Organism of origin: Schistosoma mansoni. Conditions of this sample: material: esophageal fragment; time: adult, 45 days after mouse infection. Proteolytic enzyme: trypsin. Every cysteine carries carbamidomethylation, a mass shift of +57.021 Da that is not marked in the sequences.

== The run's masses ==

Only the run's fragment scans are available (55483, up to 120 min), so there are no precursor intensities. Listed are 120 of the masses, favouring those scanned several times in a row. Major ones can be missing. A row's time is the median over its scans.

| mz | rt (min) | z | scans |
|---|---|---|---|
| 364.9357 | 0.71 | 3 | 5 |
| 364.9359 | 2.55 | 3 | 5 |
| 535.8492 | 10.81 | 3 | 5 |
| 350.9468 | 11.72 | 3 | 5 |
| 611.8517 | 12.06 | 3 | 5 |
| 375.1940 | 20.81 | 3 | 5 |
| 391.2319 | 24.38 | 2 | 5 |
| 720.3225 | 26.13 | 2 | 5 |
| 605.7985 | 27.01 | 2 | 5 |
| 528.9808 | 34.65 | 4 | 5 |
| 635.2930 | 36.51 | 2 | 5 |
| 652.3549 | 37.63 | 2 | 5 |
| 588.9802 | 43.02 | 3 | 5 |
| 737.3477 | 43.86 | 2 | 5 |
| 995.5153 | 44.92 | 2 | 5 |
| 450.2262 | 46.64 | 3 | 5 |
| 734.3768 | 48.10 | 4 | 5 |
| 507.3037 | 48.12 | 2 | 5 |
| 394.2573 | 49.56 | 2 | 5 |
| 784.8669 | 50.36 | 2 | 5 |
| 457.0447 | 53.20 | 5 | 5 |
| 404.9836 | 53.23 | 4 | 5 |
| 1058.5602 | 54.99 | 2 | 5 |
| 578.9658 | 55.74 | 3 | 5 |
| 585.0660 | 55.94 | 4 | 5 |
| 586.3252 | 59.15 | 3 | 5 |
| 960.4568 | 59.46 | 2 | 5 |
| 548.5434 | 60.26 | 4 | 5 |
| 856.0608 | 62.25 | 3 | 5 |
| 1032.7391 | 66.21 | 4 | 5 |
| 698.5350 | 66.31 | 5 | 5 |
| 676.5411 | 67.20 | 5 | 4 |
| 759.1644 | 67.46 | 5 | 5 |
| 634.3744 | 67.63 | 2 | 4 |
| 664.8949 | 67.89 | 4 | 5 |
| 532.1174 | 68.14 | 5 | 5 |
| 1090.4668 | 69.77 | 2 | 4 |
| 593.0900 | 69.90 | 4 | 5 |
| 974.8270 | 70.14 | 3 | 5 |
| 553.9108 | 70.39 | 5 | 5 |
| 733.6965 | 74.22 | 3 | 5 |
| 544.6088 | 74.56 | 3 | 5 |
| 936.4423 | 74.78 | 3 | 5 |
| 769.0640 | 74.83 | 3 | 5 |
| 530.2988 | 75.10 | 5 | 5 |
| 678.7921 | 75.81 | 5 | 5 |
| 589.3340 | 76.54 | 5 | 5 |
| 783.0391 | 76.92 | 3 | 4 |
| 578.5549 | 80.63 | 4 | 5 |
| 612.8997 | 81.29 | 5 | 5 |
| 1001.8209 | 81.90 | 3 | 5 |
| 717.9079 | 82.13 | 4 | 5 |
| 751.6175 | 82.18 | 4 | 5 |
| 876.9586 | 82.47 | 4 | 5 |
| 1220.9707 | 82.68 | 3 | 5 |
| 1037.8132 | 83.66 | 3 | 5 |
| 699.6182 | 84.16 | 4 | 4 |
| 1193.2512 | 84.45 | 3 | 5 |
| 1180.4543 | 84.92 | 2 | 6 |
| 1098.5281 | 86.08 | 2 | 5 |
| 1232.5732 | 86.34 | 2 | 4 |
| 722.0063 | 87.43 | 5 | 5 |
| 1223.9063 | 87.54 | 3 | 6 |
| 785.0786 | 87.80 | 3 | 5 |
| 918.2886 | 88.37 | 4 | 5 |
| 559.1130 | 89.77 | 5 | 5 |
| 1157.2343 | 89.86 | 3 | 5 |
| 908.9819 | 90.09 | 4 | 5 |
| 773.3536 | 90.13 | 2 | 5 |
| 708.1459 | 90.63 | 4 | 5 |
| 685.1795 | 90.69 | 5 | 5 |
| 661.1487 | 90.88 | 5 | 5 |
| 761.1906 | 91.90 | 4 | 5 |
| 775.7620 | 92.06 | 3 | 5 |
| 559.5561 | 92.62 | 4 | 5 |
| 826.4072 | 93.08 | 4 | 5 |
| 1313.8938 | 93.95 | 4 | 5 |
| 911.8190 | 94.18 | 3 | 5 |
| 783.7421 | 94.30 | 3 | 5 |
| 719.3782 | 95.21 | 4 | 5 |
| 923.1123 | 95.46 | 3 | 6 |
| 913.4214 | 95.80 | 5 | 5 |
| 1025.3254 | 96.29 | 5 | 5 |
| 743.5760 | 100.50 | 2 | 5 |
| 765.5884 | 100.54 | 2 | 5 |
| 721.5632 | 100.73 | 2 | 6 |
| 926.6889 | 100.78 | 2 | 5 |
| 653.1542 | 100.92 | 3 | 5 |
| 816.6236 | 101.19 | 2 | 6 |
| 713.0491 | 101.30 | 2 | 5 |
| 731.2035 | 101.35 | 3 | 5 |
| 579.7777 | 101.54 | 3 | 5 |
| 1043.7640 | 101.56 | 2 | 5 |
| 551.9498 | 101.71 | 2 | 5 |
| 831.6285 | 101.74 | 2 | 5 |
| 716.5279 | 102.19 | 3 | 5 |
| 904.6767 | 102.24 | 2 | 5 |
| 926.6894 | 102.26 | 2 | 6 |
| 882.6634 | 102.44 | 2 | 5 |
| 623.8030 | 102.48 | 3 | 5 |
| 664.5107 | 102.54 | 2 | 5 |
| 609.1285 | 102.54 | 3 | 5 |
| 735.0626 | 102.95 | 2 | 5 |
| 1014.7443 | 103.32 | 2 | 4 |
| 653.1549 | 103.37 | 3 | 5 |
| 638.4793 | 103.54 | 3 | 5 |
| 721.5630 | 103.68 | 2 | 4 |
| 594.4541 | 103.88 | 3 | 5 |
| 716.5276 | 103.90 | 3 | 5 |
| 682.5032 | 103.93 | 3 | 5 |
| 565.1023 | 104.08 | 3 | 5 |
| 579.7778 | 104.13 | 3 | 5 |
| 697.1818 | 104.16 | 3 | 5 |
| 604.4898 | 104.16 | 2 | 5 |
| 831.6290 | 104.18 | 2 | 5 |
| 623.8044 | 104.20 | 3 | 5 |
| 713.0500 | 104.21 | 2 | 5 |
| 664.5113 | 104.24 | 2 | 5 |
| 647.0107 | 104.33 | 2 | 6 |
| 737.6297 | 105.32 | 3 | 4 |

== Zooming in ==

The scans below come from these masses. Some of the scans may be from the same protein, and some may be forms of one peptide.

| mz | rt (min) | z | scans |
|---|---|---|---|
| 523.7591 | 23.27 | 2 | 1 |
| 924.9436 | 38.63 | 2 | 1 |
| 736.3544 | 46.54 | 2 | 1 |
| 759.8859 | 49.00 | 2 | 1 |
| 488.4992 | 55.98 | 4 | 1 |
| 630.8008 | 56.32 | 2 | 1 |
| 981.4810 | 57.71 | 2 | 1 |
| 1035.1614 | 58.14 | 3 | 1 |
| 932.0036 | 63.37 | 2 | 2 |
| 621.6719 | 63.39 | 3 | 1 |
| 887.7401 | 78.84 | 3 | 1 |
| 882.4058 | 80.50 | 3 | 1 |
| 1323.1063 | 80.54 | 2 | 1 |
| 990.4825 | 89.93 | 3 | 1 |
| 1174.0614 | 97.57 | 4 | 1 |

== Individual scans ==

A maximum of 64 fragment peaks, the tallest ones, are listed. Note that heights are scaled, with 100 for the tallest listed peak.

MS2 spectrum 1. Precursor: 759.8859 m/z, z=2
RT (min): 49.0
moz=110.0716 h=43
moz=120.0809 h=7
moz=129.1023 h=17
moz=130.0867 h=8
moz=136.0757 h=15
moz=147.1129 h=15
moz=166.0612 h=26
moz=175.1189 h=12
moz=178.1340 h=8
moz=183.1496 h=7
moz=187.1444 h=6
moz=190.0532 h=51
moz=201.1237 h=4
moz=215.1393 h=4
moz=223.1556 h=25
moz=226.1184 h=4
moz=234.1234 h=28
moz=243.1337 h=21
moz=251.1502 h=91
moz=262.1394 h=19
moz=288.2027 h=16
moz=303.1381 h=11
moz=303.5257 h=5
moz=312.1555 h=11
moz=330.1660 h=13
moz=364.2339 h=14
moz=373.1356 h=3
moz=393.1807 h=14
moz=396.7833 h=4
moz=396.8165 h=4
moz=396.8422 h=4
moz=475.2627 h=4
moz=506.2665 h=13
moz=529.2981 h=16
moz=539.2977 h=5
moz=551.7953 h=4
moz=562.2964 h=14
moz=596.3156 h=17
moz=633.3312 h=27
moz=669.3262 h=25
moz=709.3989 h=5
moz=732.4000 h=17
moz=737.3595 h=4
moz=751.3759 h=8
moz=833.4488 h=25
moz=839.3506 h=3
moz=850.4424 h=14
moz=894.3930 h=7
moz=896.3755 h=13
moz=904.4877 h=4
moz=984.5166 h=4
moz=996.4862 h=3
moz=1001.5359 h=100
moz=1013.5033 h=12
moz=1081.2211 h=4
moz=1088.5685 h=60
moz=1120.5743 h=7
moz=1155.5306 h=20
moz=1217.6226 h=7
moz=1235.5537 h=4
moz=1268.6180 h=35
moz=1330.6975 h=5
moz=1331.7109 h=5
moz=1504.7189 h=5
Marked peaks:
147.1129  y1
262.1394  y2
393.1807  y3
506.2665  y4
669.3262  y5
1155.5306  y10
1268.6180  y11
251.1502  b2
364.2339  b3
751.3759  b7
850.4424  b8
1013.5033  b9
129.1023  y1-H2O
130.0867  y1-NH3
996.4862  b9-NH3
223.1556  a2
110.0716  H immonium
136.0757  Y immonium
Best candidate: LHLDNSAVYLMDK
Probability: 0.99
Could also be: -

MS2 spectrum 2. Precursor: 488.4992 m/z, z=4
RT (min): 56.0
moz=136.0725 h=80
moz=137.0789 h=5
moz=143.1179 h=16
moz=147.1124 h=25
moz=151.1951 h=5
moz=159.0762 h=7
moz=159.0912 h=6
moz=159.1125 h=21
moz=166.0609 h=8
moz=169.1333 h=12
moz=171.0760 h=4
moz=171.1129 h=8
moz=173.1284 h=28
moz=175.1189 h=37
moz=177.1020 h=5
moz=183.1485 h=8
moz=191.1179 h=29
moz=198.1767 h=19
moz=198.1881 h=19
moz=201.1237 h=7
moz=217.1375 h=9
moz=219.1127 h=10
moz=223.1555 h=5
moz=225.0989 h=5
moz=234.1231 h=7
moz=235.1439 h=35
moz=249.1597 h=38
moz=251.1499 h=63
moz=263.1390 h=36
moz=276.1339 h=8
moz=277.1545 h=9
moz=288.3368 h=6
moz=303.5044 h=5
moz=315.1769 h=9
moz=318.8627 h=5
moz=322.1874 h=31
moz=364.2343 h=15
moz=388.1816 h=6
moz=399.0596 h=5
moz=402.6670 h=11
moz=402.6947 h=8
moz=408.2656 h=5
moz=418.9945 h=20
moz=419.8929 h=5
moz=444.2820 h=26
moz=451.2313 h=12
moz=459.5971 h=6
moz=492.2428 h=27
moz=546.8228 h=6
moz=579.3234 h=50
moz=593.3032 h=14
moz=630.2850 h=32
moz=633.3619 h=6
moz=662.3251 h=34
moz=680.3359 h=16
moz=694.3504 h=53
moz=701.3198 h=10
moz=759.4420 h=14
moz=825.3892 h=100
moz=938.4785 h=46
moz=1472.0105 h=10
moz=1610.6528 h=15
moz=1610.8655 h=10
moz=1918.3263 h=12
Relative to scan 1, this peptide measures about 432.21 Da heavier. The peaks in common include scan 1's b2 and b3. Moved by the same mass: that scan's y1 to 579.3234 (y4 here), y2 to 694.3504 (y5 here), y3 to 825.3892 (y6 here), y4 to 938.4785 (y7 here).
Marked peaks:
175.1189  y1
322.1874  y2
451.2313  y3
579.3234  y4
694.3504  y5
825.3892  y6
938.4785  y7
251.1499  b2
364.2343  b3
593.3032  b5
680.3359  b6
662.3251  b6-H2O
223.1555  a2
Best candidate: LHLDNSAVYLMDKEFR
Probability: 0.99
Could also be: -

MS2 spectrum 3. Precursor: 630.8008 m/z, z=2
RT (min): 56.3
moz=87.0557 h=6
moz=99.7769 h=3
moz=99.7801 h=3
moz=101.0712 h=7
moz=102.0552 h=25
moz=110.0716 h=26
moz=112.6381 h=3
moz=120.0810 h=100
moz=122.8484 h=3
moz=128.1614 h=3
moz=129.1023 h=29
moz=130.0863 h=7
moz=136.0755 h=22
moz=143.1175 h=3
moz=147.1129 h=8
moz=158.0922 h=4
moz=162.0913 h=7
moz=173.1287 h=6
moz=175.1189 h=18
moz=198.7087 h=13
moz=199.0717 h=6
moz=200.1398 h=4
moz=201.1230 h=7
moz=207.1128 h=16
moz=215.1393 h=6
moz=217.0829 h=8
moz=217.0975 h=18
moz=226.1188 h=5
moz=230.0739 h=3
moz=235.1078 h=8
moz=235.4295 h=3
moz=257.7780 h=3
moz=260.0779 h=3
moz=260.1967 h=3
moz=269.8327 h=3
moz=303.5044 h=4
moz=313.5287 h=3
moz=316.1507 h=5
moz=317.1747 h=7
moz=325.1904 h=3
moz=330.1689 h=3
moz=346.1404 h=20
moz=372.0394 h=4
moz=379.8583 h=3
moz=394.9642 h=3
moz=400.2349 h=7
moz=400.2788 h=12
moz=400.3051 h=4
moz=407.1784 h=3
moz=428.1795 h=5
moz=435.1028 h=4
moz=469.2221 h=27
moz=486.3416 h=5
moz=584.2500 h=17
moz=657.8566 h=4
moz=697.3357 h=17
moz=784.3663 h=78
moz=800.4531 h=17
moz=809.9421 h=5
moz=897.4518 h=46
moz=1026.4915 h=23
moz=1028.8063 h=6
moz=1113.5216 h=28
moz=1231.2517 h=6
Marked peaks:
175.1189  y1
469.2221  y3
584.2500  y4
697.3357  y5
784.3663  y6
897.4518  y7
1026.4915  y8
1113.5216  y9
235.1078  b2
158.0922  y1-NH3
217.0975  b2-H2O
346.1404  b3-H2O
207.1128  a2
173.1287  int(LS-CO)
199.0717  int(SE-H2O)
201.1230  int(LS)
217.0829  int(SE)
316.1507  int(SLD)
330.1689  int(SEL)
102.0552  E immonium
120.0810  F immonium
136.0755  Y immonium
Best candidate: FSELSLDMYR
Probability: 0.99
Could also be: -

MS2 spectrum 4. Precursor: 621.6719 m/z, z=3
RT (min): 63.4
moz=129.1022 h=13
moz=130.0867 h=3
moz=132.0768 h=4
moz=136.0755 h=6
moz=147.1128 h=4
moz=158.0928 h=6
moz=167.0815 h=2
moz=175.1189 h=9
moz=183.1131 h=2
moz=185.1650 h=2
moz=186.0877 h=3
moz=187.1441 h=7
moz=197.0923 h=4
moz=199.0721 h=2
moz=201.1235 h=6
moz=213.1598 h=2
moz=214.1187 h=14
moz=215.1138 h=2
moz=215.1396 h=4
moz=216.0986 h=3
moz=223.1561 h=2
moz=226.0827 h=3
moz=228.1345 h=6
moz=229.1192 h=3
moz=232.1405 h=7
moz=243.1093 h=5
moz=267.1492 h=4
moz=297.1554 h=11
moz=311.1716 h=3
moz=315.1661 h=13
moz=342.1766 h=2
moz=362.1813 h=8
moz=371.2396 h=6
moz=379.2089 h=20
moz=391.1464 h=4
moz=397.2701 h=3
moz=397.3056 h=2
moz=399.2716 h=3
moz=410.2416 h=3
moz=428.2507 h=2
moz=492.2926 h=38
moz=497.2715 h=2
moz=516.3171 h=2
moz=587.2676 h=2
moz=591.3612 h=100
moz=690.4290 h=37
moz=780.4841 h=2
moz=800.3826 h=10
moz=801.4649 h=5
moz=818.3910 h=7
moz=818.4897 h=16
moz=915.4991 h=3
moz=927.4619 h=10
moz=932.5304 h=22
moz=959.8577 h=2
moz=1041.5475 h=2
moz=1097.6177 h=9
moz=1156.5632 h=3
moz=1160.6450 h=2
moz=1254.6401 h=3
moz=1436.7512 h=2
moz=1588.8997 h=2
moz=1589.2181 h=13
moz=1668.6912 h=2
Marked peaks:
175.1189  y1
232.1405  y2
379.2089  y3
492.2926  y4
591.3612  y5
690.4290  y6
818.4897  y7
932.5304  y8
1160.6450  y10
214.1187  b2
315.1661  b3
428.2507  b4
818.3910  b8
158.0928  y1-NH3
215.1138  y2-NH3
362.1813  y3-NH3
801.4649  y7-NH3
915.4991  y8-NH3
197.0923  b2-NH3
297.1554  b3-H2O
410.2416  b4-H2O
497.2715  b5-H2O
800.3826  b8-H2O
1254.6401  b12-H2O
183.1131  int(LS-H2O)
185.1650  int(VL-CO)
187.1441  int(TL-CO)
201.1235  int(LS)
213.1598  int(VL)
215.1396  int(TL)
216.0986  int(NT)
228.1345  int(IN)
229.1192  int(DI)
243.1093  int(NQ)
342.1766  int(NQV)
391.1464  int(SSTD)
Best candidate: VNTLSSTDINQVVLFGR
Probability: 0.99
Could also be: -

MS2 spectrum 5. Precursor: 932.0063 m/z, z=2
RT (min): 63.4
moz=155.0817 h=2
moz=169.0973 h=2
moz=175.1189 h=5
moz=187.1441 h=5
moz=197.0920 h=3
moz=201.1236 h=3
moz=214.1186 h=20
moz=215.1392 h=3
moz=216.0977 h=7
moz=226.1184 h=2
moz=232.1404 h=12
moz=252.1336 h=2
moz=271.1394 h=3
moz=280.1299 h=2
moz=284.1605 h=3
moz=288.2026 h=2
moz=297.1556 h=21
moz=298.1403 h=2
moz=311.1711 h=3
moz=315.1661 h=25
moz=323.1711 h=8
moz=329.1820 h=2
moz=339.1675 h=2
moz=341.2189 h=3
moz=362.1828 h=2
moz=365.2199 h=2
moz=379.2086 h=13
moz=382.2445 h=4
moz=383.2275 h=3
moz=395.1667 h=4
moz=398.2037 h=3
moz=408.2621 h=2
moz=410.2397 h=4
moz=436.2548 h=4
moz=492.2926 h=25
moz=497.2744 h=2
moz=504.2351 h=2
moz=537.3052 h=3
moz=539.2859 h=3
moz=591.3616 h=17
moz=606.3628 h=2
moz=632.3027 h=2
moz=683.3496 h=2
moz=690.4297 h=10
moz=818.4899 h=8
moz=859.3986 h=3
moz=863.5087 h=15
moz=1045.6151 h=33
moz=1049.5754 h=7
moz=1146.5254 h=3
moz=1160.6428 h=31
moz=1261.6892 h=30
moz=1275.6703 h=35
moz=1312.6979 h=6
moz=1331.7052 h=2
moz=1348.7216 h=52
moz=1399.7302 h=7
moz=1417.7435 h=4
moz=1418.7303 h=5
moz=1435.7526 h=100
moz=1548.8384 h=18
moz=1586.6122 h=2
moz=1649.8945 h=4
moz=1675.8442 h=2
The same neutral mass as scan 4, at another charge and at about the same time. Recurring here: scan 4's y1, y2, y3, y4, y5, y6, y7 and y10.
Marked peaks:
175.1189  y1
232.1404  y2
379.2086  y3
492.2926  y4
591.3616  y5
690.4297  y6
818.4899  y7
1045.6151  y9
1160.6428  y10
1261.6892  y11
1348.7216  y12
1435.7526  y13
1548.8384  y14
1649.8945  y15
214.1186  b2
315.1661  b3
362.1828  y3-NH3
1331.7052  y12-NH3
1417.7435  y13-H2O
1418.7303  y13-NH3
197.0920  b2-NH3
297.1556  b3-H2O
298.1403  b3-NH3
410.2397  b4-H2O
497.2744  b5-H2O
187.1441  int(TL-CO)
201.1236  int(LS)
215.1392  int(TL)
216.0977  int(NT)
311.1711  int(NTL-H2O)
329.1820  int(NTL)
Best candidate: VNTLSSTDINQVVLFGR
Probability: 0.99
Could also be: -

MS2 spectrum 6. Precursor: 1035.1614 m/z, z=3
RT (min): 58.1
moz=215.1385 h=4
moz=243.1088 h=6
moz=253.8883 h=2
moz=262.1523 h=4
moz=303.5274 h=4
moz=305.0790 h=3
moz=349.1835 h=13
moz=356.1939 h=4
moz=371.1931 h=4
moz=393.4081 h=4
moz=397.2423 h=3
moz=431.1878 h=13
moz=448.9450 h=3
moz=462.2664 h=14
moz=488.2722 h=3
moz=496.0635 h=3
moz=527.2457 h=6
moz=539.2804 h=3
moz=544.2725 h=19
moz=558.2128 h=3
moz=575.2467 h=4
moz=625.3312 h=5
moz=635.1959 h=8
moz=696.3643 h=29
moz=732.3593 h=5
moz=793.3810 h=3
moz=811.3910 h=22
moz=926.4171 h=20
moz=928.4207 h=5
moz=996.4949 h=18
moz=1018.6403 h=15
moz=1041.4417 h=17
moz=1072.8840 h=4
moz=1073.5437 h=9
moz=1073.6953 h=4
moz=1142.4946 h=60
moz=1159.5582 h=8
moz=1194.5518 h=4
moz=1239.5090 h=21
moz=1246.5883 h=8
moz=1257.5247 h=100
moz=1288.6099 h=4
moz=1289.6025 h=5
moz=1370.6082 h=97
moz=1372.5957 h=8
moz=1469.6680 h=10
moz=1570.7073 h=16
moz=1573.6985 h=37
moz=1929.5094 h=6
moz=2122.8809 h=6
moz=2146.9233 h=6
Marked peaks:
262.1523  y2
349.1835  y3
462.2664  y4
625.3312  y5
696.3643  y6
811.3910  y7
926.4171  y8
1041.4417  y9
1142.4946  y10
1257.5247  y11
1370.6082  y12
1469.6680  y13
1570.7073  y14
431.1878  b4
544.2725  b5
1246.5883  b11
793.3810  y7-H2O
1239.5090  y11-H2O
527.2457  b5-NH3
215.1385  int(LT)
243.1088  int(NQ)
356.1939  int(NQI)
575.2467  int(PFNSE)
Best candidate: TSNQIKPFNSESSLTVLDTDDDAYLSSR
Probability: 0.99
Could also be: -

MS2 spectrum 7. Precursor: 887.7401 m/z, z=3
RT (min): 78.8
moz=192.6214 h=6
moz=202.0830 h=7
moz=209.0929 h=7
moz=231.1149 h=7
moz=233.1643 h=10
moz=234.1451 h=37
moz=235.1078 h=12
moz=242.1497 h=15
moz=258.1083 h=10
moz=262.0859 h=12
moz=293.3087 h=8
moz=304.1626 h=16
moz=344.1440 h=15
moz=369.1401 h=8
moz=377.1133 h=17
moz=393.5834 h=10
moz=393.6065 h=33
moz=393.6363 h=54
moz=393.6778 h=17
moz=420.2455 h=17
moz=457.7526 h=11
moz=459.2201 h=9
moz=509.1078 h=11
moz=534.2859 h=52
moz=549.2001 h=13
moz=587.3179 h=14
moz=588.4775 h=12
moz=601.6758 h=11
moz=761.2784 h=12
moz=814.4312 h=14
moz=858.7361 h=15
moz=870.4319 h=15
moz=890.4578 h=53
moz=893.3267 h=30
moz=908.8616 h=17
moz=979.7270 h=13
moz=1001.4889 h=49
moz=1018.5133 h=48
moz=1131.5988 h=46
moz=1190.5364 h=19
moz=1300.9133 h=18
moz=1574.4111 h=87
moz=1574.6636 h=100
Marked peaks:
234.1451  y2
420.2455  y4
534.2859  y5
890.4578  y8
1018.5133  y9
1131.5988  y10
262.0859  b2
377.1133  b3
549.2001  b5
893.3267  b8
1001.4889  y9-NH3
761.2784  b7-NH3
344.1440  int(LDD)
Best candidate: M[+15.9949]NDATTQDFLDDFLQEQVNSVSK
Probability: 0.90
Could also be: -

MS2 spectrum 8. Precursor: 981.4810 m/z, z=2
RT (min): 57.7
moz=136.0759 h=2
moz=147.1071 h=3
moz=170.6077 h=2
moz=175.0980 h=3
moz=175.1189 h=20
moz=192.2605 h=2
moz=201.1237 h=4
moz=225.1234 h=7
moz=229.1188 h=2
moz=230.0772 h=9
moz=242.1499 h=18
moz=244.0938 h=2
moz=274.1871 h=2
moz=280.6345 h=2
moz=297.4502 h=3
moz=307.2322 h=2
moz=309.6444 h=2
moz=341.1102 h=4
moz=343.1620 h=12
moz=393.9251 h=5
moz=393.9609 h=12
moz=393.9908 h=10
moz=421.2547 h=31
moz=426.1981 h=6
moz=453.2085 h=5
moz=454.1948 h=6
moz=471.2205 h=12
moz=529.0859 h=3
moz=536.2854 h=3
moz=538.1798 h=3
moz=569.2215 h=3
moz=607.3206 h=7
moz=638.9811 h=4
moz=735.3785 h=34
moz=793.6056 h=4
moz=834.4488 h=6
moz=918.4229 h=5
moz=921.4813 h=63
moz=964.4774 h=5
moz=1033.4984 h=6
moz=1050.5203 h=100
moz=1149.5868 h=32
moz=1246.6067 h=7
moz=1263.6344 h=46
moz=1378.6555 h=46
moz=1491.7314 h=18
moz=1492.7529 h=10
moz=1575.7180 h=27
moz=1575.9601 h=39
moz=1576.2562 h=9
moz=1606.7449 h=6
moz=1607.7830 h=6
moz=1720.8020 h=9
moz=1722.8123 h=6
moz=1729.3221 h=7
Marked peaks:
175.1189  y1
274.1871  y2
421.2547  y3
536.2854  y4
607.3206  y5
735.3785  y6
834.4488  y7
921.4813  y8
1050.5203  y9
1149.5868  y10
1263.6344  y11
1378.6555  y12
1491.7314  y13
1720.8020  y15
242.1499  b2
471.2205  b4
1033.4984  y9-NH3
1246.6067  y11-NH3
225.1234  b2-NH3
453.2085  b4-H2O
454.1948  b4-NH3
201.1237  int(DL-CO)
229.1188  int(DL)
230.0772  int(ND)
343.1620  int(NDL)
Best candidate: LQNDLDNVESVQADFVR
Probability: 0.99
Could also be: -

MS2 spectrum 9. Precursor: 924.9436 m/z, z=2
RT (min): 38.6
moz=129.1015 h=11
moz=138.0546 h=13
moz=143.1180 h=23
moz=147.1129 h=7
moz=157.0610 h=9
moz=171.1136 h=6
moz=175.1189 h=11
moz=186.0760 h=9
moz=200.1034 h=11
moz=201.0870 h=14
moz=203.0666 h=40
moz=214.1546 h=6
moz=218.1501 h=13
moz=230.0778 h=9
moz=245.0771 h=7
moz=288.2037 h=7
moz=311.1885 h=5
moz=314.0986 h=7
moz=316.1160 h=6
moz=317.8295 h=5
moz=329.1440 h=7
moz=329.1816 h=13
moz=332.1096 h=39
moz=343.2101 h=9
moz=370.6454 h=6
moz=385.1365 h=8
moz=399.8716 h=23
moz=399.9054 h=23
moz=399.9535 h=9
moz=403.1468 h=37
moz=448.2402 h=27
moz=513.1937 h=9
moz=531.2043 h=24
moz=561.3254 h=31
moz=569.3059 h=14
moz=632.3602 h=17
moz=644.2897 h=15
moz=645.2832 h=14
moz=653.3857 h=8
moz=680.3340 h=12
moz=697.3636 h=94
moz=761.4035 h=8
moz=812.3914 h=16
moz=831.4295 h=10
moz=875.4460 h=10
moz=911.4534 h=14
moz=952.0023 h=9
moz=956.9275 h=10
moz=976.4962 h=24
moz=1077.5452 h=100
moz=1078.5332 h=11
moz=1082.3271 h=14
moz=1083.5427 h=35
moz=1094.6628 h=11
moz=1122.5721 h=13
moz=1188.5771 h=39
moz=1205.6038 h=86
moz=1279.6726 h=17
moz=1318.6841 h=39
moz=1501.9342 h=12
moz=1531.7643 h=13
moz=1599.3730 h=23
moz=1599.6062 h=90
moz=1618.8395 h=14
Marked peaks:
147.1129  y1
218.1501  y2
448.2402  y4
561.3254  y5
632.3602  y6
761.4035  y7
875.4460  y8
976.4962  y9
1077.5452  y10
1205.6038  y11
1318.6841  y12
203.0666  b2
332.1096  b3
403.1468  b4
531.2043  b5
644.2897  b6
129.1015  y1-H2O
329.1816  y3-H2O
1188.5771  y11-NH3
314.0986  b3-H2O
385.1365  b4-H2O
513.1937  b5-H2O
200.1034  int(AQ)
201.0870  int(EA)
245.0771  int(DE)
316.1160  int(DEA)
329.1440  int(EAQ)
Best candidate: SDEAQLQTTNEALTEAK
Probability: 0.99
Could also be: -
Further peaks fit a co-eluting peptide: AVNDEGPGEPTRPTAPVTAVDQPEAPR [z=3] - b2 171.1136, y1 175.1189, y3 343.2101, y5 569.3059, y6 697.3636, y7 812.3914, y8 911.4534, y10 1083.5427, y12 1279.6726

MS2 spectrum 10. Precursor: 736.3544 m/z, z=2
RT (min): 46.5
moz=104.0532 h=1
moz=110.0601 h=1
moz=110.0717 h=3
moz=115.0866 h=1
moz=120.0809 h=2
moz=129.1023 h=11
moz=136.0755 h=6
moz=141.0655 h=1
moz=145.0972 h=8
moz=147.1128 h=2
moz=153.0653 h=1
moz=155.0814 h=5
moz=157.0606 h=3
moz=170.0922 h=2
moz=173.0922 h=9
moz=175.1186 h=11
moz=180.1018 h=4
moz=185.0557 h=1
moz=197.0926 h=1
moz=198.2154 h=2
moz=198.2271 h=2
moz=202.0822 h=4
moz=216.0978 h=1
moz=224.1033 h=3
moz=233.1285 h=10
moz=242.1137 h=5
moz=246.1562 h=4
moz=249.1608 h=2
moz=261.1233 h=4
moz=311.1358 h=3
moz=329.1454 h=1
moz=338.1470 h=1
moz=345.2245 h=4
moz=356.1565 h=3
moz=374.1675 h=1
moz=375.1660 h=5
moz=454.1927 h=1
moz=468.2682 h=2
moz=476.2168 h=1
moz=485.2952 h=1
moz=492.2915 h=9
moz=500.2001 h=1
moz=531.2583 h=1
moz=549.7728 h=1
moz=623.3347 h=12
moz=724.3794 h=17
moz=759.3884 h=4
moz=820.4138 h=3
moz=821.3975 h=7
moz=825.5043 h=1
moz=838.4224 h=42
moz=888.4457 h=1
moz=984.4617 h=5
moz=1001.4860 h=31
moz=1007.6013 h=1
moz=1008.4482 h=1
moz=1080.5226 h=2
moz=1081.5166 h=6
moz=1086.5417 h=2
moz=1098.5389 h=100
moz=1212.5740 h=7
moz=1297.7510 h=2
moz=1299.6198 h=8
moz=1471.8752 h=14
Marked peaks:
175.1186  y1
246.1562  y2
345.2245  y3
492.2915  y4
623.3347  y5
724.3794  y6
838.4224  y7
1001.4860  y8
1098.5389  y9
549.7728  y9++
1212.5740  y10
1299.6198  y11
173.0922  b2
374.1675  b4
820.4138  y7-H2O
821.3975  y7-NH3
984.4617  y8-NH3
1080.5226  y9-H2O
1081.5166  y9-NH3
155.0814  b2-H2O
242.1137  b3-H2O
356.1565  b4-H2O
454.1927  b5-NH3
145.0972  a2
202.0822  int(SN)
216.0978  int(NT)
233.1285  int(PY-CO)
261.1233  int(PY)
375.1660  int(NPY)
476.2168  int(PYNT)
104.0532  M immonium
120.0809  F immonium
136.0755  Y immonium
Best candidate: ATSNPYNTMFVAR
Probability: 0.99
Could also be: -

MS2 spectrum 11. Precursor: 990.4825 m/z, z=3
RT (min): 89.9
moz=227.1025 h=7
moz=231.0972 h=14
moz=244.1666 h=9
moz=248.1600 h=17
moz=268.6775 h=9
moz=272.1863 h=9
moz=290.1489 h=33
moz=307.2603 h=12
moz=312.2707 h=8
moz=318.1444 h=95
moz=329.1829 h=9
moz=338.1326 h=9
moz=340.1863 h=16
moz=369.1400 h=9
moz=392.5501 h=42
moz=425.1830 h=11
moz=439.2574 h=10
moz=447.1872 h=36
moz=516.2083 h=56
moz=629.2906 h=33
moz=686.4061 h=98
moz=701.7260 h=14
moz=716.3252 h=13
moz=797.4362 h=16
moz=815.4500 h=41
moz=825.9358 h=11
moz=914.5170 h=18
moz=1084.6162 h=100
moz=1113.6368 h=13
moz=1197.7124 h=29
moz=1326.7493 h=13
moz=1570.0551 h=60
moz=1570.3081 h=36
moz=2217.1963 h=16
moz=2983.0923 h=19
Marked peaks:
248.1600  y2
686.4061  y6
815.4500  y7
914.5170  y8
1084.6162  y10
1197.7124  y11
1326.7493  y12
318.1444  b3
447.1872  b4
797.4362  y7-H2O
516.2083  b5-H2O
629.2906  b6-H2O
290.1489  a3
227.1025  int(EP)
231.0972  int(TE)
329.1829  int(GGIT)
340.1863  int(PEL)
439.2574  int(LVEP)
Best candidate: [+42.0106]-AGFESLCSYGGITEEEIGLVEPELVTK
Probability: 0.90
Could also be: -

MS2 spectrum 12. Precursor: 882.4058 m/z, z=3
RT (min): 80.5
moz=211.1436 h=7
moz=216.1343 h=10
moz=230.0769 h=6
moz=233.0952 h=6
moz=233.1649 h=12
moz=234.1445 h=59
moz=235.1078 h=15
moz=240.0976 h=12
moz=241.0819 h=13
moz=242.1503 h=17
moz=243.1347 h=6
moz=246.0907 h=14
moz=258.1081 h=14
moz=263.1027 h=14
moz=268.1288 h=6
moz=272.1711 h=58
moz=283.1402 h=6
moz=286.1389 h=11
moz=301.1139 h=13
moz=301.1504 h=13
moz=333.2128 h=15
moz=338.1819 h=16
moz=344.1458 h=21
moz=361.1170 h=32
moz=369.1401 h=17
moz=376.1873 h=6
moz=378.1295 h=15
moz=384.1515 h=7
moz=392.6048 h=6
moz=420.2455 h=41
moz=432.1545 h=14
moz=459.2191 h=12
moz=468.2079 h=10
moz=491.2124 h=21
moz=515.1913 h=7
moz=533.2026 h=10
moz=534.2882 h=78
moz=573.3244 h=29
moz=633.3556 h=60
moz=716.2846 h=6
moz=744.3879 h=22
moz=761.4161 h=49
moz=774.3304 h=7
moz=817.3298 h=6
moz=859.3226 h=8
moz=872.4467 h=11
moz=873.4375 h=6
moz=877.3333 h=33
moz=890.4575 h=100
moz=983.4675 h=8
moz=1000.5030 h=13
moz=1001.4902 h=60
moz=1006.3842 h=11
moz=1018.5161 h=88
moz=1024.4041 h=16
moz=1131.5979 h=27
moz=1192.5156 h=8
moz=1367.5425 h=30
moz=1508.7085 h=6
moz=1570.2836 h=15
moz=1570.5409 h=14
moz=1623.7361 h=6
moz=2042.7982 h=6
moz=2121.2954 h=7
Against scan 7, this peptide measures about 16.00 Da lighter. The peaks in common include scan 7's y2, y4, y5, y8, y9 and y10. Shifted by that mass: scan 7's b2 to 246.0907, b3 to 361.1170, b5 to 533.2026, b8 to 877.3333.
Marked peaks:
234.1445  y2
333.2128  y3
420.2455  y4
534.2882  y5
633.3556  y6
761.4161  y7
890.4575  y8
1018.5161  y9
1131.5979  y10
246.0907  b2
361.1170  b3
432.1545  b4
533.2026  b5
877.3333  b8
1024.4041  b9
1367.5425  b12
216.1343  y2-H2O
744.3879  y7-NH3
872.4467  y8-H2O
873.4375  y8-NH3
1000.5030  y9-H2O
1001.4902  y9-NH3
515.1913  b5-H2O
859.3226  b8-H2O
1006.3842  b9-H2O
230.0769  int(ND)
235.1078  int(DF-CO)
240.0976  int(QE-H2O)
242.1503  int(LQ)
258.1081  int(QE)
263.1027  int(DF)
283.1402  int(VNS-H2O)
301.1139  int(NDA)
301.1504  int(VNS)
344.1458  int(LDD)
376.1873  int(DFL)
378.1295  int(DDF)
491.2124  int(DFLD)
Best candidate: MNDATTQDFLDDFLQEQVNSVSK
Probability: 0.99
Could also be: -

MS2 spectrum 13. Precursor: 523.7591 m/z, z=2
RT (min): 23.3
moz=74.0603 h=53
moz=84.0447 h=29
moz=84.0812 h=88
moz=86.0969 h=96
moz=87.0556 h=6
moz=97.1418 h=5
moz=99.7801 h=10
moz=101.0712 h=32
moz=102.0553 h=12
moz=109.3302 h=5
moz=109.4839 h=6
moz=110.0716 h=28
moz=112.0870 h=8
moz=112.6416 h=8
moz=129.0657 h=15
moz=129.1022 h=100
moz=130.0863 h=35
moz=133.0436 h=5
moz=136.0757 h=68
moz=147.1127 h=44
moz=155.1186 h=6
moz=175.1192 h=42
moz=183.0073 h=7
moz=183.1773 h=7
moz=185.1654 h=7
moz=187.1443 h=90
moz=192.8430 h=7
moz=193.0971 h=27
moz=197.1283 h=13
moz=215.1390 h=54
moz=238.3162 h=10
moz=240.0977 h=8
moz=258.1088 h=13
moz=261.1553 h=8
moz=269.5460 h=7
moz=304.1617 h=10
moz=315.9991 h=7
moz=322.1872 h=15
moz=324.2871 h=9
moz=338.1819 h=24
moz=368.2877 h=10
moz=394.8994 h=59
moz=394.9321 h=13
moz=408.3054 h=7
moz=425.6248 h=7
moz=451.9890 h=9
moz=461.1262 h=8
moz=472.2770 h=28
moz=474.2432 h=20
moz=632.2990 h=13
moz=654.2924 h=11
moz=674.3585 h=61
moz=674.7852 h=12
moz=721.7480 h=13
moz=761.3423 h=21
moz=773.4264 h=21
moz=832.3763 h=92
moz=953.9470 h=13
Marked peaks:
175.1192  y1
304.1617  y2
632.2990  y5
761.3423  y6
832.3763  y7
215.1390  b2
197.1283  b2-H2O
74.0603  a1
187.1443  a2
84.0447  E-H2O immonium
86.0969  L/I immonium
101.0712  Q immonium
102.0553  E immonium
112.0870  R-NH3 immonium
Best candidate: TLAEQAEER
Probability: 0.99
Could also be: -

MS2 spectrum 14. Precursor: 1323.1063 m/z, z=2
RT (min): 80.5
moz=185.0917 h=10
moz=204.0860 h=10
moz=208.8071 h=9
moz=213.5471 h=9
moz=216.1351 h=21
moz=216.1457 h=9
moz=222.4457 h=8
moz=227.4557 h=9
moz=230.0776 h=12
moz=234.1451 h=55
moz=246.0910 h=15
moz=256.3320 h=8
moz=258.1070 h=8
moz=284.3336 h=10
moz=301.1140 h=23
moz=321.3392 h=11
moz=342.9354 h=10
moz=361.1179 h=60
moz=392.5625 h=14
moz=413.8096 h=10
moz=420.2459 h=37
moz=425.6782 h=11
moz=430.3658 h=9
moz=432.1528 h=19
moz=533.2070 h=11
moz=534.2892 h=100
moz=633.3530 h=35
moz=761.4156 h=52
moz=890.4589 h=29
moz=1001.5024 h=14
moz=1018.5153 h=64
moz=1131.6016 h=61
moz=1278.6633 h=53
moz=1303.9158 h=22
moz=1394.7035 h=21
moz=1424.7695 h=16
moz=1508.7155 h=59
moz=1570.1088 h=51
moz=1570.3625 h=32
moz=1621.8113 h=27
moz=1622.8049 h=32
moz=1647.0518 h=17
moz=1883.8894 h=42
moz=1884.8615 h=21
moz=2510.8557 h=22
Same neutral mass as scan 12, at another charge and at about the same time. Recurring here: that scan's y2, y4, y5, y6, y7, y8, y9 and y10.
Marked peaks:
234.1451  y2
420.2459  y4
534.2892  y5
633.3530  y6
761.4156  y7
890.4589  y8
1018.5153  y9
1131.6016  y10
1278.6633  y11
1508.7155  y13
1621.8113  y14
1883.8894  y16
246.0910  b2
361.1179  b3
432.1528  b4
533.2070  b5
216.1351  y2-H2O
230.0776  int(ND)
258.1070  int(QE)
301.1140  int(NDA)
1622.8049  y14 isotope
Best candidate: MNDATTQDFLDDFLQEQVNSVSK
Probability: 0.99
Could also be: -

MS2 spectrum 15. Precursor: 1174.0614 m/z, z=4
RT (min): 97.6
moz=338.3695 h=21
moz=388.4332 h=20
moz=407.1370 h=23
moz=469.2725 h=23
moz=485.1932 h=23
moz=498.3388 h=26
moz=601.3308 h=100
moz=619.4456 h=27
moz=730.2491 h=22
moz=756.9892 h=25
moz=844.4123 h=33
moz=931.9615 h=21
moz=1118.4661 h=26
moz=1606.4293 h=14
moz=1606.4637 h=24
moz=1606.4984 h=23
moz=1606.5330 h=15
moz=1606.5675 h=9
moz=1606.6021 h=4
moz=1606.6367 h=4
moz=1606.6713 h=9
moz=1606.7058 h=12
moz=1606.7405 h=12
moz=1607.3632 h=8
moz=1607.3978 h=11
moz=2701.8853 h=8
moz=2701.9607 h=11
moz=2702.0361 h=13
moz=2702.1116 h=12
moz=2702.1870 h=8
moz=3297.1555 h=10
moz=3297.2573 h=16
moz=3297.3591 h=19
Marked peaks: nothing assigned
Best candidate: no reliable match

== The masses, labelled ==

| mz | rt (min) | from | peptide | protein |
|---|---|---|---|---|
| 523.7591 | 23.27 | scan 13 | TLAEQAEER | Nucleoprotein TPR (A0A3Q0KR67) |
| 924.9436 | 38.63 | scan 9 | SDEAQLQTTNEALTEAK | Nucleoprotein TPR (A0A3Q0KR67) |
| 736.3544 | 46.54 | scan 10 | ATSNPYNTMFVAR | U1 small nuclear ribonucleoprotein 70 kDa (G4VEH2) |
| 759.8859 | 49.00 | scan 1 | LHLDNSAVYLMDK | Ferritin (A0A3Q0KGW0) |
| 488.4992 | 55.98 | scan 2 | LHLDNSAVYLMDKEFR | Ferritin (A0A3Q0KGW0) |
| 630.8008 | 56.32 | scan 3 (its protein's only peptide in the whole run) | FSELSLDMYR | Protein SCAI (A0A3Q0KKZ4) (rests on one peptide) |
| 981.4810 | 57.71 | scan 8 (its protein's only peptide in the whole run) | LQNDLDNVESVQADFVR | FYVE-type domain-containing protein (A0A3Q0KKX5) (rests on one peptide) |
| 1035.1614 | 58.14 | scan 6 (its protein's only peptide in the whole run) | TSNQIKPFNSESSLTVLDTDDDAYLSSR | BRO1 domain-containing protein (A0A5K4F9T2) (rests on one peptide) |
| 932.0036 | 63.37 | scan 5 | VNTLSSTDINQVVLFGR | Single-strand binding protein (A0A3Q0KRK1) |
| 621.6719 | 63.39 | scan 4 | VNTLSSTDINQVVLFGR | Single-strand binding protein (A0A3Q0KRK1) |
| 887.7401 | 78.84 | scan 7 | M[+15.9949]NDATTQDFLDDFLQEQVNSVSK | Ferritin (A0A3Q0KGW0) |
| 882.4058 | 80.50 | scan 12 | MNDATTQDFLDDFLQEQVNSVSK | Ferritin (A0A3Q0KGW0) |
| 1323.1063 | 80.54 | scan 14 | MNDATTQDFLDDFLQEQVNSVSK | Ferritin (A0A3Q0KGW0) |
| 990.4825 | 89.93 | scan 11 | [+42.0106]-AGFESLCSYGGITEEEIGLVEPELVTK | Nucleoprotein TPR (A0A3Q0KR67) |
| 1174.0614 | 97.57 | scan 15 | unknown | - |

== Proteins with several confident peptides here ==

- Scans 1, 2, 7, 12 and 14: 3 peptides of Ferritin (A0A3Q0KGW0). These scans cover residues 145-167 and 175-190 of its 190 residues.
- Scans 9, 11 and 13: 3 peptides of Nucleoprotein TPR (A0A3Q0KR67). These scans cover residues 2-28, 1005-1013 and 1510-1526 of its 2511 residues.